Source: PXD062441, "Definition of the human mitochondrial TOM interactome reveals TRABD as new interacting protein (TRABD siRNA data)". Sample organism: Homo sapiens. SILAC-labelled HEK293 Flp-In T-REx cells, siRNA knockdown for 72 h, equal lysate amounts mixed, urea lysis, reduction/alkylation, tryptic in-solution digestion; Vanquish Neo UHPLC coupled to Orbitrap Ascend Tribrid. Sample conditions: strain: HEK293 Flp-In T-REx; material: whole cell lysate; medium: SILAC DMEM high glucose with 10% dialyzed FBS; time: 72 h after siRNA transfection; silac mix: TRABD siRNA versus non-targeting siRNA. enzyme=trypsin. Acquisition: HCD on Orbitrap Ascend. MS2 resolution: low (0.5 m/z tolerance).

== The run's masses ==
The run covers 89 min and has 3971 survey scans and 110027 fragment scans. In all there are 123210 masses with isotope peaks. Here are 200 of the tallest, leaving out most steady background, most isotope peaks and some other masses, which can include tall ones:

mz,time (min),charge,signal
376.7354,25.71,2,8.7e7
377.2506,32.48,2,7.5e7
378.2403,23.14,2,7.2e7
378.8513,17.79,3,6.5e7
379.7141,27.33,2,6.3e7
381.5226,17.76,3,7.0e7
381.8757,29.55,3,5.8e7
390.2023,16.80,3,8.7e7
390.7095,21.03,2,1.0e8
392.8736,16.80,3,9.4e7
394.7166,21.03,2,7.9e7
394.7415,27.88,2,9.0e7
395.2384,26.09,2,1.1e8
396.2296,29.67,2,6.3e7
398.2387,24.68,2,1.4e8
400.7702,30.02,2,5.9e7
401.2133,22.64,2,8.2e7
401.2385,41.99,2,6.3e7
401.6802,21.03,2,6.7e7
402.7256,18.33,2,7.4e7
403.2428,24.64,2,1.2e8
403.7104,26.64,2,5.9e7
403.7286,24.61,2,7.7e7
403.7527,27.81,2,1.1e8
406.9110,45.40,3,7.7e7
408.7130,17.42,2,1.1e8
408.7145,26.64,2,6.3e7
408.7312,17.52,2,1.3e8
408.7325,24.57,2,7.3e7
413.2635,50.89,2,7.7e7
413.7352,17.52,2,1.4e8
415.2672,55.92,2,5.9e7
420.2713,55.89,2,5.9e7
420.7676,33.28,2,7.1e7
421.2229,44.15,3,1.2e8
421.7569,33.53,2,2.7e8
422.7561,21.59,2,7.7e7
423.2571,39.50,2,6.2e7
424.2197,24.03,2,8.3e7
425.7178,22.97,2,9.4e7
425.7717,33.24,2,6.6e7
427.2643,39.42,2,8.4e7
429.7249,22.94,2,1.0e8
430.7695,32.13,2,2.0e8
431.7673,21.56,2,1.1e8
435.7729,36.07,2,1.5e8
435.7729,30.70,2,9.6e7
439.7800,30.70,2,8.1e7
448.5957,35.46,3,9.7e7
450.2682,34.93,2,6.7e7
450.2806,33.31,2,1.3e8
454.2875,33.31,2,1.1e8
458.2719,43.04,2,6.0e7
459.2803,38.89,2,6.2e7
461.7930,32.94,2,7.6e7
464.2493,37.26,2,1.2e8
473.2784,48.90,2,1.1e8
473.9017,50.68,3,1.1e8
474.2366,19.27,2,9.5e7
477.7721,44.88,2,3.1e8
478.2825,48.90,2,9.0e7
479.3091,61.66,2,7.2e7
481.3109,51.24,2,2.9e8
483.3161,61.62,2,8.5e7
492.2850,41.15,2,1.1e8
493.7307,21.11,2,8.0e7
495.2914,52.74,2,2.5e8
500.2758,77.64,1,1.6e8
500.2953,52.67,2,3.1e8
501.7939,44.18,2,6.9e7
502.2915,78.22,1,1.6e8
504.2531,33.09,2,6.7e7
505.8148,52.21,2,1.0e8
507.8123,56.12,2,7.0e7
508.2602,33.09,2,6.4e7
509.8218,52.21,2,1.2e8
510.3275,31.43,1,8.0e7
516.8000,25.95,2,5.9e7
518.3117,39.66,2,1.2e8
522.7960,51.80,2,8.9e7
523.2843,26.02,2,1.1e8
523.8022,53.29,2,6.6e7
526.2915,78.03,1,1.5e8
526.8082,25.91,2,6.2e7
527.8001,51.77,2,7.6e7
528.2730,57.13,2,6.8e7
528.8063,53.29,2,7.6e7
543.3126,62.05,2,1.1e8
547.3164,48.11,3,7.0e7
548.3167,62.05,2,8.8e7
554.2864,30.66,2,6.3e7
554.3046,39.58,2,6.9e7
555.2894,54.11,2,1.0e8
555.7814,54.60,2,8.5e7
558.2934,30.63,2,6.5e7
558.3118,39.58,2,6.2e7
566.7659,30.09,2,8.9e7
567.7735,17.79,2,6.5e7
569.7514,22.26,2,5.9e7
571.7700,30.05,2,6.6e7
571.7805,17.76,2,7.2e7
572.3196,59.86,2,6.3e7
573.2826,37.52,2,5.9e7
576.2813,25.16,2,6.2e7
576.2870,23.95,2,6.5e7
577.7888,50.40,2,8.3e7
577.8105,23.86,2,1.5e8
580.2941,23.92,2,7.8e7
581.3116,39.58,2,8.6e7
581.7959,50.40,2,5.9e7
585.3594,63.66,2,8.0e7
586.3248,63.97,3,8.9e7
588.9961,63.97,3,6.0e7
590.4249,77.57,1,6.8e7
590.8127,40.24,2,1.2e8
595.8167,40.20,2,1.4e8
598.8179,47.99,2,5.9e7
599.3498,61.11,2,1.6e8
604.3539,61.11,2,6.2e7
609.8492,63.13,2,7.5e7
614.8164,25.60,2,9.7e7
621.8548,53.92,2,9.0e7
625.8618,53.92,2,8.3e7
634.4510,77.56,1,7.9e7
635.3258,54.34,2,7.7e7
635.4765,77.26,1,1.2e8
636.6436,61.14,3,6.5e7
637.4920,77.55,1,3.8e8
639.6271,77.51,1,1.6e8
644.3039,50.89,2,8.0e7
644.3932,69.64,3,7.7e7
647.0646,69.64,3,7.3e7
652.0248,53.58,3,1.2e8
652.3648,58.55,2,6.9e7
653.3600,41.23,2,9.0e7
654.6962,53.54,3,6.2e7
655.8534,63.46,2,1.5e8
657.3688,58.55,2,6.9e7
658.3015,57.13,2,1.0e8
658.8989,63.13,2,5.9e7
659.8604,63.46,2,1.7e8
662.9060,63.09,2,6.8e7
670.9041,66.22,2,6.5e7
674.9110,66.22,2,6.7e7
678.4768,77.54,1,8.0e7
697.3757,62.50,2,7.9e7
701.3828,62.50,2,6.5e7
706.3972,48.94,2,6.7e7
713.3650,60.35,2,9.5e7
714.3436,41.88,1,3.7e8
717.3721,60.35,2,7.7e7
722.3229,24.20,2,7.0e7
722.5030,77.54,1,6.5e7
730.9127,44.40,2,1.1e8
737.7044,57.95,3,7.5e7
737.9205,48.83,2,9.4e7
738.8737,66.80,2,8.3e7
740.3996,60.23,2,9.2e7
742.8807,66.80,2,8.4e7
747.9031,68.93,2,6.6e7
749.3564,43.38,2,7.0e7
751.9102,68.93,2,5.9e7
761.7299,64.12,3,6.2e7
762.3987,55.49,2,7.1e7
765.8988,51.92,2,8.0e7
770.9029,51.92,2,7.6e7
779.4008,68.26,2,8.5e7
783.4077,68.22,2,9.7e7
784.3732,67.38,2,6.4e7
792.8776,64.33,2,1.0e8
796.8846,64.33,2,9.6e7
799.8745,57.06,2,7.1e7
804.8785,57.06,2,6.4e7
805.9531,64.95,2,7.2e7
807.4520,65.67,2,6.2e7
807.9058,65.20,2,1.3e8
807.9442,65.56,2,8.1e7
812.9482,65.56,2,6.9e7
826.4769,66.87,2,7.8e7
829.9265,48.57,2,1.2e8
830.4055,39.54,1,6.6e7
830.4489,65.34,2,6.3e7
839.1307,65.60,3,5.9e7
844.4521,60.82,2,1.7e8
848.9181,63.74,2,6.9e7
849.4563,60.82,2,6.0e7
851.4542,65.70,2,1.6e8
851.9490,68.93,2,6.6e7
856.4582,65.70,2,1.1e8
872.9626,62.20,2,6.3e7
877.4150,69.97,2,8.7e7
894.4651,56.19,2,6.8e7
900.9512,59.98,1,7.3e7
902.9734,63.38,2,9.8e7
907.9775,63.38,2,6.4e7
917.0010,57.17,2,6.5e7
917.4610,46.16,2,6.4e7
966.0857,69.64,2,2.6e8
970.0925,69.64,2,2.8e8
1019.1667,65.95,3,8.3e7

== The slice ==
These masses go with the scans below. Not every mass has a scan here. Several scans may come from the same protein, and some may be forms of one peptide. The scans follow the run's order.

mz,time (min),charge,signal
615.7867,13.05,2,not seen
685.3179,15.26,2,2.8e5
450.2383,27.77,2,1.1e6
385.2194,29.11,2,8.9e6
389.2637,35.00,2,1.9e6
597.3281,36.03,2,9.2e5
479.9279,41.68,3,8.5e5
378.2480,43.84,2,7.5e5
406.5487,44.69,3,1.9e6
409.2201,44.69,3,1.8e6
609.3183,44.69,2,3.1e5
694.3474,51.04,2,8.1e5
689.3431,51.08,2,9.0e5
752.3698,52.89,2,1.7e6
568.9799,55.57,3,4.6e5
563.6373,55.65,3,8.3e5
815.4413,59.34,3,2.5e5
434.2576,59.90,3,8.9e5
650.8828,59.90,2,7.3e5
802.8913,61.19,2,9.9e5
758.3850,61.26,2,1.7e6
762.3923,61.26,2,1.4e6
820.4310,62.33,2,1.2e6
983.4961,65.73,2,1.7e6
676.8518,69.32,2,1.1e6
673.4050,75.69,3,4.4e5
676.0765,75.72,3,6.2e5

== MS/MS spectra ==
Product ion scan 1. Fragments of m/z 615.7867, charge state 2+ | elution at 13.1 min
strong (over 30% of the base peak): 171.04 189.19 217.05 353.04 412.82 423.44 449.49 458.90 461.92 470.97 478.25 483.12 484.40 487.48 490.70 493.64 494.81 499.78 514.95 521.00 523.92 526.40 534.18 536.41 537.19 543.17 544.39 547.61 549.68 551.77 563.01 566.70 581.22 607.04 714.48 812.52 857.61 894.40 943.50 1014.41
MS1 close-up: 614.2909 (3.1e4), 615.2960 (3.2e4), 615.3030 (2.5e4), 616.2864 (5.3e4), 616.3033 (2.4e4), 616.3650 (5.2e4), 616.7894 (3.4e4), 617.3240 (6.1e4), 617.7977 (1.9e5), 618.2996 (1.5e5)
Best match: SEANDAVNSSTK(+8) (low)
Source protein: Protein CASC3 (CASC3, O15234), if the peptide is right
Peak assignments:
544.39,y5
714.48,y7
943.50,y9
1014.41,y10
217.05,b2
189.19,a2
607.04,prec-H2O 2+

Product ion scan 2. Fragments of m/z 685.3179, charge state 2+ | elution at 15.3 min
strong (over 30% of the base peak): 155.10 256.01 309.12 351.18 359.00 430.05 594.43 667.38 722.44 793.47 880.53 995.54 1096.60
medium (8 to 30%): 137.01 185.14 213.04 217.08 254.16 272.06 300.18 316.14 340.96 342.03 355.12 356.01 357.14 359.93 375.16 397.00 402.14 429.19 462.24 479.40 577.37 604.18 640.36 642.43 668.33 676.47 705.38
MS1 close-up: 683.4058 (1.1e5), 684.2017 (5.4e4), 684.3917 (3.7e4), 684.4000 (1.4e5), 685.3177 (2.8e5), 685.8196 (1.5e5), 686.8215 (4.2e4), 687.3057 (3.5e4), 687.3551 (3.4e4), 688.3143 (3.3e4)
Best match: GSETDSAQDQPVK(+8) (very high)
Source protein: Glycylpeptide N-tetradecanoyltransferase 1 (NMT1, P30419)
Peak assignments:
155.10,y1
254.16,y2
351.18,y3
479.40,y4
594.43,y5
722.44,y6
793.47,y7
880.53,y8
995.54,y9
1096.60,y10
375.16,b4
705.38,y6-NH3
462.24,a5
577.37,y5-NH3 or b6
676.47,prec-H2O 2+

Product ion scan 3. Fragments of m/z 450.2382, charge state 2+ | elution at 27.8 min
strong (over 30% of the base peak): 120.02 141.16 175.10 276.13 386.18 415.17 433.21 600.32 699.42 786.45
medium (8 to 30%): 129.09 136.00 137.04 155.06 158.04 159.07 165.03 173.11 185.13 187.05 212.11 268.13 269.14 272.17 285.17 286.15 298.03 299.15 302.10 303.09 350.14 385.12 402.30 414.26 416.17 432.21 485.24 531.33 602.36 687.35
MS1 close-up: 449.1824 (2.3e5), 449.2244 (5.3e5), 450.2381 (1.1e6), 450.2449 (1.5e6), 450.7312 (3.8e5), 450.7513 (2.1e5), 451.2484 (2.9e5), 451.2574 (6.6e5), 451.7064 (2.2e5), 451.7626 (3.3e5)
Best match: IWDVSSGK(+8) (very high)
Source protein: WD repeat-containing protein 5 (WDR5, P61964)
Peak assignments:
155.06,y1
212.11,y2
299.15,y3
386.18,y4
485.24,y5
600.32,y6
786.45,y7
415.17,b3
137.04,y1-H2O
272.17,a2
159.07,W immonium

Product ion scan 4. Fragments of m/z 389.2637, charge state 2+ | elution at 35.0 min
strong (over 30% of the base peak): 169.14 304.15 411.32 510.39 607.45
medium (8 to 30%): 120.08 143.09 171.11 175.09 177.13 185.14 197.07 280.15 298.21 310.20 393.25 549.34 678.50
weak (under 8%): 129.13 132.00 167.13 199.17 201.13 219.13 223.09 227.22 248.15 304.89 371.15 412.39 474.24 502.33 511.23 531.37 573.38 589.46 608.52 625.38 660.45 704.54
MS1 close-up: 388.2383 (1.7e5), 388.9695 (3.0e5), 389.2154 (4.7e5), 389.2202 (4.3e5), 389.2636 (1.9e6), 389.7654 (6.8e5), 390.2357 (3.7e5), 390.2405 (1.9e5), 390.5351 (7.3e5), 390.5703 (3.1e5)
Best match: VAPVLIR(+10) (very high)
Source protein: Glycylpeptide N-tetradecanoyltransferase 1 (NMT1, P30419) (or a close relative)
Peak assignments:
185.14,y1
298.21,y2
411.32,y3
510.39,y4
607.45,y5
304.15,y5 2+
678.50,y6
171.11,b2
167.13,y1-H2O
280.15,y2-H2O
393.25,y3-H2O
589.46,y5-H2O
660.45,y6-H2O
143.09,a2
412.39,y3 13C
511.23,y4 13C
608.52,y5 13C

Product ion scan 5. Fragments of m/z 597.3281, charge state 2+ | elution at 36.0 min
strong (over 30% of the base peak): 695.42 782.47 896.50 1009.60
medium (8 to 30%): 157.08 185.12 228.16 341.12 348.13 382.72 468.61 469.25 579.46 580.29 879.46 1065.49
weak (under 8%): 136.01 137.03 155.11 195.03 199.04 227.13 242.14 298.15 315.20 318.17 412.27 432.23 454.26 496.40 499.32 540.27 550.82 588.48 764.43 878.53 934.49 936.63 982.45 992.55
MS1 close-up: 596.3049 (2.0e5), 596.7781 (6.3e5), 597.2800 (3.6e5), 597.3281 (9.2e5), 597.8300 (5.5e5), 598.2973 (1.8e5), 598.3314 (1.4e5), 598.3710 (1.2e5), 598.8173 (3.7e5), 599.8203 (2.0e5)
Best match: ALINSPEGAVGR(+10) (very high)
Source protein: Deoxyribonuclease-2-alpha (DNASE2, O00115)
Peak assignments:
242.14,y2
341.12,y3
469.25,y5
695.42,y7
348.13,y7 2+
782.47,y8
896.50,y9
1009.60,y10
298.15,b3
499.32,b5
382.72,y8-H2O 2+
878.53,y9-H2O
879.46,y9-NH3
579.46,b6-NH3
934.49,b10-H2O
157.08,a2
185.12,y1 or b2
588.48,prec-H2O 2+

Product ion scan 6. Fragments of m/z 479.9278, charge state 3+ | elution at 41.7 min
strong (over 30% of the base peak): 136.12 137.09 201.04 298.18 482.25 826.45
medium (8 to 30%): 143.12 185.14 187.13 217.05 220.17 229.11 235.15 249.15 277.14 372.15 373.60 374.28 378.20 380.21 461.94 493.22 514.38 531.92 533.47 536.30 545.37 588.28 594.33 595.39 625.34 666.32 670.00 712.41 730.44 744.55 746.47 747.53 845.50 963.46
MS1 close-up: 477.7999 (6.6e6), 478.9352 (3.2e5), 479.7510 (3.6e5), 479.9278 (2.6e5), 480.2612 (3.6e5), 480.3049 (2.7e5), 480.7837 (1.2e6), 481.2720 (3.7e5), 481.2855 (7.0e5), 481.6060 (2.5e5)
Best match: VYIVHGVQEDLR(+10) (very high)
Source protein: Exosome complex component RRP42 (EXOSC7, Q15024)
Peak assignments:
185.14,y1
298.18,y2
826.45,y7
963.46,y8
482.25,y8 2+
531.92,y9 2+
588.28,y10 2+
670.00,y11 2+
594.33,b5-H2O
235.15,a2
136.12,Y immonium

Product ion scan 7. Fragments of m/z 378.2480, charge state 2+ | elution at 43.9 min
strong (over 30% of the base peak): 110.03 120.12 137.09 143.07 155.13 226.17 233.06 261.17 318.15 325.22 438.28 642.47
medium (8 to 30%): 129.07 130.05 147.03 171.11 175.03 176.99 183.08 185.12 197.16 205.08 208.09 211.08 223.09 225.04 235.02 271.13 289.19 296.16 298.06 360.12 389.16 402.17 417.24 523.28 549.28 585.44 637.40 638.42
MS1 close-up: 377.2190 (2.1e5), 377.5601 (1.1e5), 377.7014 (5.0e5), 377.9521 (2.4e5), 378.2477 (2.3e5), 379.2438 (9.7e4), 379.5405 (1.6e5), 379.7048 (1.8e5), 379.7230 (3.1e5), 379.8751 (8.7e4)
Best match: LGFLVAK(+8) (very high)
Source protein: Alpha-aminoadipic semialdehyde synthase, mitochondrial (AASS, Q9UDR5) (or a close relative)
Peak assignments:
155.13,y1
226.17,y2
325.22,y3
438.28,y4
585.44,y5
642.47,y6
171.11,b2
318.15,b3
137.09,y1-H2O
208.09,y2-H2O
143.07,a2
120.12,F immonium

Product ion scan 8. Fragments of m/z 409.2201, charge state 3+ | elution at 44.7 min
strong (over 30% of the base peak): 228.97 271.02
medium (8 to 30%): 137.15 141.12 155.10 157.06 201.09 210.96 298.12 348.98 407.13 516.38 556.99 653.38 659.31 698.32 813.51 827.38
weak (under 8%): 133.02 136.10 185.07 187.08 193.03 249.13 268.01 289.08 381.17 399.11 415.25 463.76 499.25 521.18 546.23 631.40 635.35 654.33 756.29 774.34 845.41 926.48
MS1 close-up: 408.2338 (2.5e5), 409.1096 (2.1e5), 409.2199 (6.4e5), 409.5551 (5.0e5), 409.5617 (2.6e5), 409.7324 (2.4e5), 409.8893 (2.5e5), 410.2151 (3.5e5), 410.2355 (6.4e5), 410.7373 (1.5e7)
Best match: IADLC(cam)HTFIK(+8) (very high)
Source protein: Translation initiation factor eIF2B subunit alpha (EIF2B1, Q14232)
Peak assignments:
155.10,y1
415.25,y3
516.38,y4
653.38,y5
813.51,y6
407.13,y6 2+
926.48,y7
463.76,y7 2+
521.18,y8 2+
556.99,y9 2+
185.07,b2
137.15,y1-H2O
499.25,y4-NH3
635.35,y5-H2O
157.06,a2
654.33,y5 13C

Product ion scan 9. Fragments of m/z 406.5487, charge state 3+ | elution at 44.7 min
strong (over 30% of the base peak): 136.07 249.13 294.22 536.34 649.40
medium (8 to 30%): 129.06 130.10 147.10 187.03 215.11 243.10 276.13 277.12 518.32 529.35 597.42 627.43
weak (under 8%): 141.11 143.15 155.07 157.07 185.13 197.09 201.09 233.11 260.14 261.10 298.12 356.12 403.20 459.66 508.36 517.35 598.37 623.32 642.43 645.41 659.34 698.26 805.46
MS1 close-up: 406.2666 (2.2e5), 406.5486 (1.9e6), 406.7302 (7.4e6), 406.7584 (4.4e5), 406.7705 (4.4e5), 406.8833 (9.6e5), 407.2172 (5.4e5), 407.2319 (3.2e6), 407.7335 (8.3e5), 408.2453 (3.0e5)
Relative to scan 8, the neutral mass is about 8.01 Da lighter. Shared peaks include that scan's b2. Moved by the same mass, divided by the ion's charge: scan 8's y1 to 147.10, y4 to 508.36, y5 to 645.41, y6 to 805.46, y6 2+ to 403.20.
Best match: IADLC(cam)HTFIK (very high)
Source protein: Translation initiation factor eIF2B subunit alpha (EIF2B1, Q14232)
Peak assignments:
147.10,y1
260.14,y2
508.36,y4
645.41,y5
805.46,y6
403.20,y6 2+
517.35,y8 2+
185.13,b2
536.34,b9 2+
129.06,y1-H2O
243.10,y2-NH3
627.43,y5-H2O

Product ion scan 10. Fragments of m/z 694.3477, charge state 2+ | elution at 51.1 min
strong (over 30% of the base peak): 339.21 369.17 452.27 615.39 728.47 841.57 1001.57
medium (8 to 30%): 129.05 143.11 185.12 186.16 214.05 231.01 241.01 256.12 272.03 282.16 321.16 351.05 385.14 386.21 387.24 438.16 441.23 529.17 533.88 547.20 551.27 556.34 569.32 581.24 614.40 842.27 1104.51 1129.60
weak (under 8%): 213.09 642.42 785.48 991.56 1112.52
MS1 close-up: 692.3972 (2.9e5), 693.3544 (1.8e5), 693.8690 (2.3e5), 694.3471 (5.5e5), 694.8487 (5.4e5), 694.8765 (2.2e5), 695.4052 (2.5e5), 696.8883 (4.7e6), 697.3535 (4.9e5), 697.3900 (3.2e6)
Best match: EEQC(cam)ILYLGPR(+10) (very high)
Source protein: Peptidyl-prolyl cis-trans isomerase FKBP5 (FKBP5, Q13451)
Peak assignments:
185.12,y1
282.16,y2
339.21,y3
452.27,y4
615.39,y5
728.47,y6
841.57,y7
1001.57,y8
1129.60,y9
387.24,b3
547.20,b4
321.16,y3-H2O
1112.52,y9-NH3
241.01,b2-H2O
369.17,b3-H2O
529.17,b4-H2O
642.42,b5-H2O
231.01,a2

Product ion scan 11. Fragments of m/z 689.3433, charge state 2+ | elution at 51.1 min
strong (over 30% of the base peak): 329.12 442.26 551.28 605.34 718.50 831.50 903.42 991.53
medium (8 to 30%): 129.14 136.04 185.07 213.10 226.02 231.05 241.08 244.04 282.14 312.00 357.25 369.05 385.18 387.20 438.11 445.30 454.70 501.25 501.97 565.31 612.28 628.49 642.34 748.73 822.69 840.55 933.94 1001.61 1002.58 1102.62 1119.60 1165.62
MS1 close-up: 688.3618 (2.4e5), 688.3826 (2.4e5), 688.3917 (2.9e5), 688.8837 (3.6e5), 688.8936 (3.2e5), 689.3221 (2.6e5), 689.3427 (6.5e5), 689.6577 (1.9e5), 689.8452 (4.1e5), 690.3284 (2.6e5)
Against scan 10, the neutral mass is about 10.01 Da lighter. Recurring here: that scan's b3. Moved by the same mass: scan 10's y3 to 329.12, y4 to 442.26, y5 to 605.34, y6 to 718.50, y7 to 831.50.
Best match: EEQC(cam)ILYLGPR (very high)
Source protein: Peptidyl-prolyl cis-trans isomerase FKBP5 (FKBP5, Q13451)
Peak assignments:
329.12,y3
442.26,y4
605.34,y5
718.50,y6
831.50,y7
991.53,y8
1119.60,y9
387.20,b3
1102.62,y9-NH3
241.08,b2-H2O
369.05,b3-H2O
642.34,b5-H2O
231.05,a2
136.04,Y immonium

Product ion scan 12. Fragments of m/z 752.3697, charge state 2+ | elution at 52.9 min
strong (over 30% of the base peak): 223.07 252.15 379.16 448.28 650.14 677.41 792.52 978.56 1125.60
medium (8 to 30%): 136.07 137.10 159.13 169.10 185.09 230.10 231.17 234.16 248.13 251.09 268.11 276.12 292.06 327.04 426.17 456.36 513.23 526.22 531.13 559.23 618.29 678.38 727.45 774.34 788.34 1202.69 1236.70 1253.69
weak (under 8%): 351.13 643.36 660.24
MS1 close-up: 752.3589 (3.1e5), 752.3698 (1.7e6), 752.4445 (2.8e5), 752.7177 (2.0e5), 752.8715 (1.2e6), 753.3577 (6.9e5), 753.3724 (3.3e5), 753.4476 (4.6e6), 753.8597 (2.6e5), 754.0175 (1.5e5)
Best match: SYQFWDTQPVPK(+8) (very high)
Source protein: Glycylpeptide N-tetradecanoyltransferase 1 (NMT1, P30419)
Peak assignments:
252.15,y2
448.28,y4
677.41,y6
792.52,y7
978.56,y8
1125.60,y9
1253.69,y10
251.09,b2
379.16,b3
526.22,b4
137.10,y1-H2O
234.16,y2-H2O
660.24,y6-NH3
774.34,y7-H2O
1236.70,y10-NH3
618.29,y10-H2O 2+
223.07,a2
351.13,a3
136.07,Y immonium
159.13,W immonium
678.38,y6 13C

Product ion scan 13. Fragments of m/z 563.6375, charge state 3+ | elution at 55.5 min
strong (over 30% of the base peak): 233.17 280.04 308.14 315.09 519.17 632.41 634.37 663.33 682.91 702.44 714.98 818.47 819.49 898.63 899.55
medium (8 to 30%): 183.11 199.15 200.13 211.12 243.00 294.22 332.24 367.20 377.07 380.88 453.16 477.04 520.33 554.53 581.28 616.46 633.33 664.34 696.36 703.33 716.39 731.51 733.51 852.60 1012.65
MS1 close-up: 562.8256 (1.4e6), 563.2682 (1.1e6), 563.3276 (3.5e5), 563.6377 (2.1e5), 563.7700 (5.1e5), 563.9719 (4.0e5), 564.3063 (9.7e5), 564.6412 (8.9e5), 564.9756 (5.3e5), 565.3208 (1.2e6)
Best match: LFPLNQQDVPDKFK (high)
Source protein: Translation initiation factor eIF2B subunit alpha (EIF2B1, Q14232)
Peak assignments:
294.22,y2
634.37,y5
733.51,y6
367.20,y6 2+
714.98,y12 2+
477.04,y12 3+
616.46,y5-H2O
716.39,y6-NH3
453.16,b4-H2O
696.36,b6-NH3
233.17,a2

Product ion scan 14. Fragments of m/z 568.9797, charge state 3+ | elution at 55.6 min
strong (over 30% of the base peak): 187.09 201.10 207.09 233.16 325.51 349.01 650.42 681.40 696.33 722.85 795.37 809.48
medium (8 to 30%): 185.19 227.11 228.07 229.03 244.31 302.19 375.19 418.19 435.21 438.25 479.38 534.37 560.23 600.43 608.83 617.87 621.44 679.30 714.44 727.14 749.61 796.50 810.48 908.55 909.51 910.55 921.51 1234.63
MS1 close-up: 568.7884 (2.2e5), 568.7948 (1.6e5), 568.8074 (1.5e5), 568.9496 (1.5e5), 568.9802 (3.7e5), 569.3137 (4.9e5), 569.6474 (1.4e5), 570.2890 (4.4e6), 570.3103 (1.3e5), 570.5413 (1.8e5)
Relative to scan 13, the neutral mass is about 16.03 Da heavier. Moved by the same mass, divided by the ion's charge: scan 13's y5 to 650.42, y6 to 749.61, y6 2+ to 375.19, y12 2+ to 722.85.
Best match: LFPLNQQDVPDK(+8)FK(+8) (very high)
Source protein: Translation initiation factor eIF2B subunit alpha (EIF2B1, Q14232)
Peak assignments:
302.19,y2
438.25,y3
650.42,y5
749.61,y6
375.19,y6 2+
1234.63,y10
617.87,y10 2+
722.85,y12 2+
608.83,y10-H2O 2+
696.33,b6-NH3
233.16,a2

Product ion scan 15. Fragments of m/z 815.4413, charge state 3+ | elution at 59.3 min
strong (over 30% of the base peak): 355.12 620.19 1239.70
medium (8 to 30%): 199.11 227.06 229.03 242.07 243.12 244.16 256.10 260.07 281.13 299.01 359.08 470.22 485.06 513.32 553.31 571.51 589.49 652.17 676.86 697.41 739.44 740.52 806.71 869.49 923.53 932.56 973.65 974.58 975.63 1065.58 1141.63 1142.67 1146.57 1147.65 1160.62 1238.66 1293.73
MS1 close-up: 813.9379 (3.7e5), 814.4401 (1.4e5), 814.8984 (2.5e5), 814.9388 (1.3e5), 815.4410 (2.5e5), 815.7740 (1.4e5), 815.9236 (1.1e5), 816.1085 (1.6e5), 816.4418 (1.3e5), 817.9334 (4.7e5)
Best match: IITGGAPELAVEGNGPVESNAVLTK(+8) (high)
Source protein: Cleavage stimulation factor subunit 3 (CSTF3, Q12996)
Peak assignments:
256.10,y2
740.52,y7
869.49,y8
485.06,y9 2+
1065.58,y10
1293.73,y13
227.06,b2
513.32,b6
739.44,b8
923.53,b10
199.11,a2

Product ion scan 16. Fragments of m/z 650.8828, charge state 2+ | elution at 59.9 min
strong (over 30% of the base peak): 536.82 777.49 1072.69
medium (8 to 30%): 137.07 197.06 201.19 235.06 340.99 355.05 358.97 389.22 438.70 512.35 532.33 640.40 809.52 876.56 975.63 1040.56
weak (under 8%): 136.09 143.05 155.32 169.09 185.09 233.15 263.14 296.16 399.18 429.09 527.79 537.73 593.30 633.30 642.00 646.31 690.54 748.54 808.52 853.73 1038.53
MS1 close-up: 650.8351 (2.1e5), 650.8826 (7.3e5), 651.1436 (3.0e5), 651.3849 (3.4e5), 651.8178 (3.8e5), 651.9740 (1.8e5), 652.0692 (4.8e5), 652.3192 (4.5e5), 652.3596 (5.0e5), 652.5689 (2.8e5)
Best match: DIPVVHQLLTR(+10) (very high)
Source protein: Glycylpeptide N-tetradecanoyltransferase 1 (NMT1, P30419)
Peak assignments:
185.09,y1
399.18,y3
512.35,y4
640.40,y5
777.49,y6
389.22,y6 2+
876.56,y7
438.70,y7 2+
975.63,y8
1072.69,y9
536.82,y9 2+
593.30,y10 2+
201.19,a2
633.30,a6
642.00,prec-H2O 2+

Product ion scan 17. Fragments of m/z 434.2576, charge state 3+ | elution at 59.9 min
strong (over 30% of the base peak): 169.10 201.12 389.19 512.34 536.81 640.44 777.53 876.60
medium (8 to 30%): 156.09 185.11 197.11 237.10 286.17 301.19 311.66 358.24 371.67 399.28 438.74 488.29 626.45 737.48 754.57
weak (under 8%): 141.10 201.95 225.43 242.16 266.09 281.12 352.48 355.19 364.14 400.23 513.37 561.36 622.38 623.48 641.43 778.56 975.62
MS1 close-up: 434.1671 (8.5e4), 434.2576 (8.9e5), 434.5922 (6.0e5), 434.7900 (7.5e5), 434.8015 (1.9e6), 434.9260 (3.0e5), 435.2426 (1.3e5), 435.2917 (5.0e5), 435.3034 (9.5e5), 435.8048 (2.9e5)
Same neutral mass as scan 16, in a different charge state and at about the same time. The peaks in common include scan 16's y4, y5, y6, y6 2+, y7, y7 2+, y8 and y9 2+.
Best match: DIPVVHQLLTR(+10) (very high)
Source protein: Glycylpeptide N-tetradecanoyltransferase 1 (NMT1, P30419)
Peak assignments:
185.11,y1
286.17,y2
399.28,y3
512.34,y4
640.44,y5
777.53,y6
389.19,y6 2+
876.60,y7
438.74,y7 2+
975.62,y8
488.29,y8 2+
536.81,y9 2+
358.24,y9 3+
622.38,y5-H2O
623.48,y5-NH3
311.66,y5-H2O 2+
201.12,a2
400.23,y3 13C
513.37,y4 13C
641.43,y5 13C
778.56,y6 13C

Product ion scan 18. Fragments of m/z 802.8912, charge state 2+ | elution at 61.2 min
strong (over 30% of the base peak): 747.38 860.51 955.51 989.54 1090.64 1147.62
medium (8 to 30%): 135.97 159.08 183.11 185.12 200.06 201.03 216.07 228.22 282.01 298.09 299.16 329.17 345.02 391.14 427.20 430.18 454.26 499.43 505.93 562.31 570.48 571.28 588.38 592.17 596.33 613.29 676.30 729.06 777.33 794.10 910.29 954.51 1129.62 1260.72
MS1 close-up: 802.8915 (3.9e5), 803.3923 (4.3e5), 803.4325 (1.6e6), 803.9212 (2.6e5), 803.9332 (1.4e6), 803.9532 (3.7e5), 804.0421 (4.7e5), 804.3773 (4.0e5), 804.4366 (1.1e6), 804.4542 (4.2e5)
Best match: GGDDLGTEIANTLYR(+10) (very high)
Source protein: Exosome complex component RRP42 (EXOSC7, Q15024)
Peak assignments:
185.12,y1
562.31,y4
676.30,y5
747.38,y6
860.51,y7
989.54,y8
1090.64,y9
1147.62,y10
1260.72,y11
345.02,b4
1129.62,y10-H2O
430.18,a5
794.10,prec-H2O 2+
135.97,Y immonium

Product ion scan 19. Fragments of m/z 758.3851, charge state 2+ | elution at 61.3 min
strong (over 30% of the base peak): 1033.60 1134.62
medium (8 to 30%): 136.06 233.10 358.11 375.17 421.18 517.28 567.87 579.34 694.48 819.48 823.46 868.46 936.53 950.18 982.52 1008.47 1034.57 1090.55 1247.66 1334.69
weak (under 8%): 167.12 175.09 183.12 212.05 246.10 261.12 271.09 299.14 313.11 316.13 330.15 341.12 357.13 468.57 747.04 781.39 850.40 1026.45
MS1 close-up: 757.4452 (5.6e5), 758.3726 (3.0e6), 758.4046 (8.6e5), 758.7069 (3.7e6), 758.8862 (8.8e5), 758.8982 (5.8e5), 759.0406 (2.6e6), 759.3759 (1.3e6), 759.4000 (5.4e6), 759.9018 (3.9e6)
Best match: FIC(cam)IYPAYLNNK (high)
Source protein: Signal recognition particle 19 kDa protein (SRP19, P09132)
Peak assignments:
375.17,y3
819.48,y7
982.52,y8
421.18,b3
357.13,y3-H2O
358.11,y3-NH3
517.28,b4-NH3
233.10,a2
136.06,Y immonium

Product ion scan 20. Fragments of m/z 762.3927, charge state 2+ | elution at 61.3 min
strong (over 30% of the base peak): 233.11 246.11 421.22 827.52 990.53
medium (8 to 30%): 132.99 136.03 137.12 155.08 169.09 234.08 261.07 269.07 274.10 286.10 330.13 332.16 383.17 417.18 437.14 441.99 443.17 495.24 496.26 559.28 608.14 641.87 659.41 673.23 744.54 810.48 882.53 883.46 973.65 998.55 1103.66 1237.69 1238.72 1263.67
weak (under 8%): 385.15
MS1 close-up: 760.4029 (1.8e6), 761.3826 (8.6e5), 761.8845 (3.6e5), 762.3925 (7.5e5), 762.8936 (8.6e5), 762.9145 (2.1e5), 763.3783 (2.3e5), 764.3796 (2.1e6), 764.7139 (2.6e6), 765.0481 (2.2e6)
Relative to scan 19, this peptide measures about 8.02 Da heavier. Recurring here: that scan's b3. Moved by the same mass: that scan's y3 to 383.17, y7 to 827.52, y8 to 990.53.
Best match: FIC(cam)IYPAYLNNK(+8) (very high)
Source protein: Signal recognition particle 19 kDa protein (SRP19, P09132)
Peak assignments:
155.08,y1
269.07,y2
383.17,y3
496.26,y4
659.41,y5
827.52,y7
990.53,y8
1103.66,y9
1263.67,y10
261.07,b2
421.22,b3
137.12,y1-H2O
810.48,y7-NH3
1237.69,b10-H2O
233.11,a2
136.03,Y immonium

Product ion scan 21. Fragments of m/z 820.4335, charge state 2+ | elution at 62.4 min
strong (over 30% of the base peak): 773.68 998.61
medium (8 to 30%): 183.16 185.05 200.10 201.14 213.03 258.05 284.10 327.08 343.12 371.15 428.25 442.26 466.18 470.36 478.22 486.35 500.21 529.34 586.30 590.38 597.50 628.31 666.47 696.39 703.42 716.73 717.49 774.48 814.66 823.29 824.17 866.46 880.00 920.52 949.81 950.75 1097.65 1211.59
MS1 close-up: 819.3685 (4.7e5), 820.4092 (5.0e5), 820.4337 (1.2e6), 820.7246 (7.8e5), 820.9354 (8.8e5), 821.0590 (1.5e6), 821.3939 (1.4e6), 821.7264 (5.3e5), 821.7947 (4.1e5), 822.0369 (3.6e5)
Best match: LSVENVPC(cam)IVTLC(cam)K(+8) (very high)
Source protein: Exosome complex component RRP42 (EXOSC7, Q15024)
Peak assignments:
428.25,y3
529.34,y4
628.31,y5
998.61,y8
1097.65,y9
1211.59,y10
183.16,b2-H2O

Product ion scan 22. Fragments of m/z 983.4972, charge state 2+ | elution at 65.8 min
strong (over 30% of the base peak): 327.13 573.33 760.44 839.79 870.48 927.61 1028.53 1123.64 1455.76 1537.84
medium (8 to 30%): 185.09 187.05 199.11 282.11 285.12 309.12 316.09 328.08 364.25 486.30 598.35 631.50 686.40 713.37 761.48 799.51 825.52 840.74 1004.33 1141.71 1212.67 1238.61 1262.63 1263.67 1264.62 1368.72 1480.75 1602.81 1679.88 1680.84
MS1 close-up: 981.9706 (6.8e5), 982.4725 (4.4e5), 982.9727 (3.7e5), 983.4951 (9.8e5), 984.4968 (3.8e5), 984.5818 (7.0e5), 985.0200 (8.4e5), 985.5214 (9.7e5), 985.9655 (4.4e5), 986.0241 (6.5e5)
Best match: GEELGGGQDPVQLLSGFPR(+10) (very high)
Source protein: UBX domain-containing protein 1 (UBXN1, Q04323)
Peak assignments:
185.09,y1
282.11,y2
573.33,y5
686.40,y6
799.51,y7
927.61,y8
1123.64,y10
1238.61,y11
1537.84,y15
187.05,b2
316.09,b3
760.44,y15-H2O 2+
1262.63,b13-H2O
1263.67,b13-NH3
486.30,y4 or b5
1480.75,b15 or y14
1264.62,b13-NH3 13C

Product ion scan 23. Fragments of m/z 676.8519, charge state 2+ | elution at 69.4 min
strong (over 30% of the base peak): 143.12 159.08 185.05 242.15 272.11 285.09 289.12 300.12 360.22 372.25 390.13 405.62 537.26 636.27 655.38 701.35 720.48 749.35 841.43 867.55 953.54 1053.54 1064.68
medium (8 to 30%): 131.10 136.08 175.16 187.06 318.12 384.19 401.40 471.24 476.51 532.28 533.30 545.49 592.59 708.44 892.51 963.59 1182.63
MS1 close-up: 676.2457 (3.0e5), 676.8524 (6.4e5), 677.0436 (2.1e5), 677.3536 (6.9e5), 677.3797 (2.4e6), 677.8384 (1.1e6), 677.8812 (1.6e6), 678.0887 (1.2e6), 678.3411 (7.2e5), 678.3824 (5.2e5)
Best match: (cam)-LEWFSTLFPR (high)
Source protein: Pre-mRNA-splicing factor 38B (PRPF38B, Q5VTL8)
Peak assignments:
175.16,y1
532.28,y4
720.48,y6
867.55,y7
1053.54,y8
1182.63,y9
300.12,b2
401.40,y3-H2O
143.12,a1
272.11,y2 or a2
159.08,W immonium

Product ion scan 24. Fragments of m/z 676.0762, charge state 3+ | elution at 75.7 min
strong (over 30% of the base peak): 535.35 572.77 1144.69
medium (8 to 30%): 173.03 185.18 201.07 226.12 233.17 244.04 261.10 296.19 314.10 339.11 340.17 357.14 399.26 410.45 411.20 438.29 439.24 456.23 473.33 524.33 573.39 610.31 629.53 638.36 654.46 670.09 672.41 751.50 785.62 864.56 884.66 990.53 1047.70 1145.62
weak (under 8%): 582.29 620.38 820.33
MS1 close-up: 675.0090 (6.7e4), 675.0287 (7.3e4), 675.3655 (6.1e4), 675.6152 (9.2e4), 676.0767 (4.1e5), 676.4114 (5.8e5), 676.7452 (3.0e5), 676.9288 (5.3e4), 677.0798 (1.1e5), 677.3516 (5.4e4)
Best match: QDLVISLLPYVLHPLVAK(+8) (very high)
Source protein: Alpha-aminoadipic semialdehyde synthase, mitochondrial (AASS, Q9UDR5)
Peak assignments:
226.12,y2
438.29,y4
535.35,y5
672.41,y6
785.62,y7
884.66,y8
1047.70,y9
1144.69,y10
572.77,y10 2+
629.53,y11 2+
244.04,b2
357.14,b3
456.23,b4
654.46,y6-H2O
620.38,y11-H2O 2+
339.11,b3-H2O
340.17,b3-NH3
638.36,b6-H2O
751.50,b7-H2O
864.56,b8-H2O
524.33,y9 2+ or y14 3+
670.09,prec-H2O 3+
1145.62,y10 13C

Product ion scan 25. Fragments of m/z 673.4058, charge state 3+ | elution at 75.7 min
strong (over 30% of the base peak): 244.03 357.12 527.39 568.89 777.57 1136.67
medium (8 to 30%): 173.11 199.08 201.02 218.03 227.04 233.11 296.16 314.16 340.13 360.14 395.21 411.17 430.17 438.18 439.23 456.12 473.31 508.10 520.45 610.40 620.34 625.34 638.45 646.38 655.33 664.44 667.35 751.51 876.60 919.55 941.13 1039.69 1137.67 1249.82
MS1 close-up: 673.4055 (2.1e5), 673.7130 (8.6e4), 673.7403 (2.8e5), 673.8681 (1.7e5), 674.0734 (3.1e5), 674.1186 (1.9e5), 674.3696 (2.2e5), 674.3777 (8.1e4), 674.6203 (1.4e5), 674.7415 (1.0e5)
Relative to scan 24, the neutral mass is about 8.01 Da lighter. Recurring here: scan 24's b2, b3 and b4. Moved by the same mass: that scan's y2 to 218.03, y5 to 527.39, y6 to 664.44, y7 to 777.57, y8 to 876.60.
Best match: QDLVISLLPYVLHPLVAK (very high)
Source protein: Alpha-aminoadipic semialdehyde synthase, mitochondrial (AASS, Q9UDR5)
Peak assignments:
218.03,y2
527.39,y5
664.44,y6
777.57,y7
876.60,y8
1039.69,y9
520.45,y9 2+
1136.67,y10
568.89,y10 2+
1249.82,y11
625.34,y11 2+
244.03,b2
357.12,b3
456.12,b4
646.38,y6-H2O
227.04,b2-NH3
340.13,b3-NH3
438.18,b4-H2O
439.23,b4-NH3
638.45,b6-H2O
751.51,b7-H2O
1137.67,y10 13C

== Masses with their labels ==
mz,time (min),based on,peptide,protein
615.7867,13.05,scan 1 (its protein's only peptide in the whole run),SEANDAVNSSTK(+8) (only a guess),"CASC3, if the peptide is right (rests on one peptide)"
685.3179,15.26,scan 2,GSETDSAQDQPVK(+8),NMT1
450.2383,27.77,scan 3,IWDVSSGK(+8),WDR5
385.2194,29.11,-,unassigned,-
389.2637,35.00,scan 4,VAPVLIR(+10),NMT1 (or a close relative)
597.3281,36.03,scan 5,ALINSPEGAVGR(+10),DNASE2
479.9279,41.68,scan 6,VYIVHGVQEDLR(+10),EXOSC7
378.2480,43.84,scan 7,LGFLVAK(+8),AASS (or a close relative)
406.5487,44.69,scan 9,IADLC(cam)HTFIK,EIF2B1
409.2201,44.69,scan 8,IADLC(cam)HTFIK(+8),EIF2B1
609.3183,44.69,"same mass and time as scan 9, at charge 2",IADLC(cam)HTFIK,EIF2B1
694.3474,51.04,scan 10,EEQC(cam)ILYLGPR(+10),FKBP5
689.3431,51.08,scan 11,EEQC(cam)ILYLGPR,FKBP5
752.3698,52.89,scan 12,SYQFWDTQPVPK(+8),NMT1
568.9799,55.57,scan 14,LFPLNQQDVPDK(+8)FK(+8),EIF2B1
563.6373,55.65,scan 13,LFPLNQQDVPDKFK,EIF2B1
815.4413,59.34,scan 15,IITGGAPELAVEGNGPVESNAVLTK(+8),CSTF3
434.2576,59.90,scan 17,DIPVVHQLLTR(+10),NMT1
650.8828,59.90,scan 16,DIPVVHQLLTR(+10),NMT1
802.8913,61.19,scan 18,GGDDLGTEIANTLYR(+10),EXOSC7
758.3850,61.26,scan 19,FIC(cam)IYPAYLNNK,SRP19
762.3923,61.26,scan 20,FIC(cam)IYPAYLNNK(+8),SRP19
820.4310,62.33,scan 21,LSVENVPC(cam)IVTLC(cam)K(+8),EXOSC7
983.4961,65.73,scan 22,GEELGGGQDPVQLLSGFPR(+10),UBXN1
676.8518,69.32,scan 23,(cam)-LEWFSTLFPR,PRPF38B
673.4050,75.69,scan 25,QDLVISLLPYVLHPLVAK,AASS
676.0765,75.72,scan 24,QDLVISLLPYVLHPLVAK(+8),AASS

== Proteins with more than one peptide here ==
- Scans 2, 4, 12, 16 and 17: 4 peptides of Glycylpeptide N-tetradecanoyltransferase 1 (NMT1, P30419). These scans cover residues 68-80, 116-127, 259-265 and 345-355 of its 496 residues. 1 of the peptides could also come from a close relative.
- Scans 6, 18 and 21: 3 peptides of Exosome complex component RRP42 (EXOSC7, Q15024). These scans cover residues 12-23, 97-111 and 192-205 of its 291 residues.
- Scans 7, 24 and 25: 2 peptides of Alpha-aminoadipic semialdehyde synthase, mitochondrial (AASS, Q9UDR5). These scans cover residues 540-564 of its 926 residues. 1 of the peptides could also come from a close relative.
- Scans 8, 9, 13 and 14: 2 peptides of Translation initiation factor eIF2B subunit alpha (EIF2B1, Q14232). These scans cover residues 111-120 and 238-251 of its 305 residues.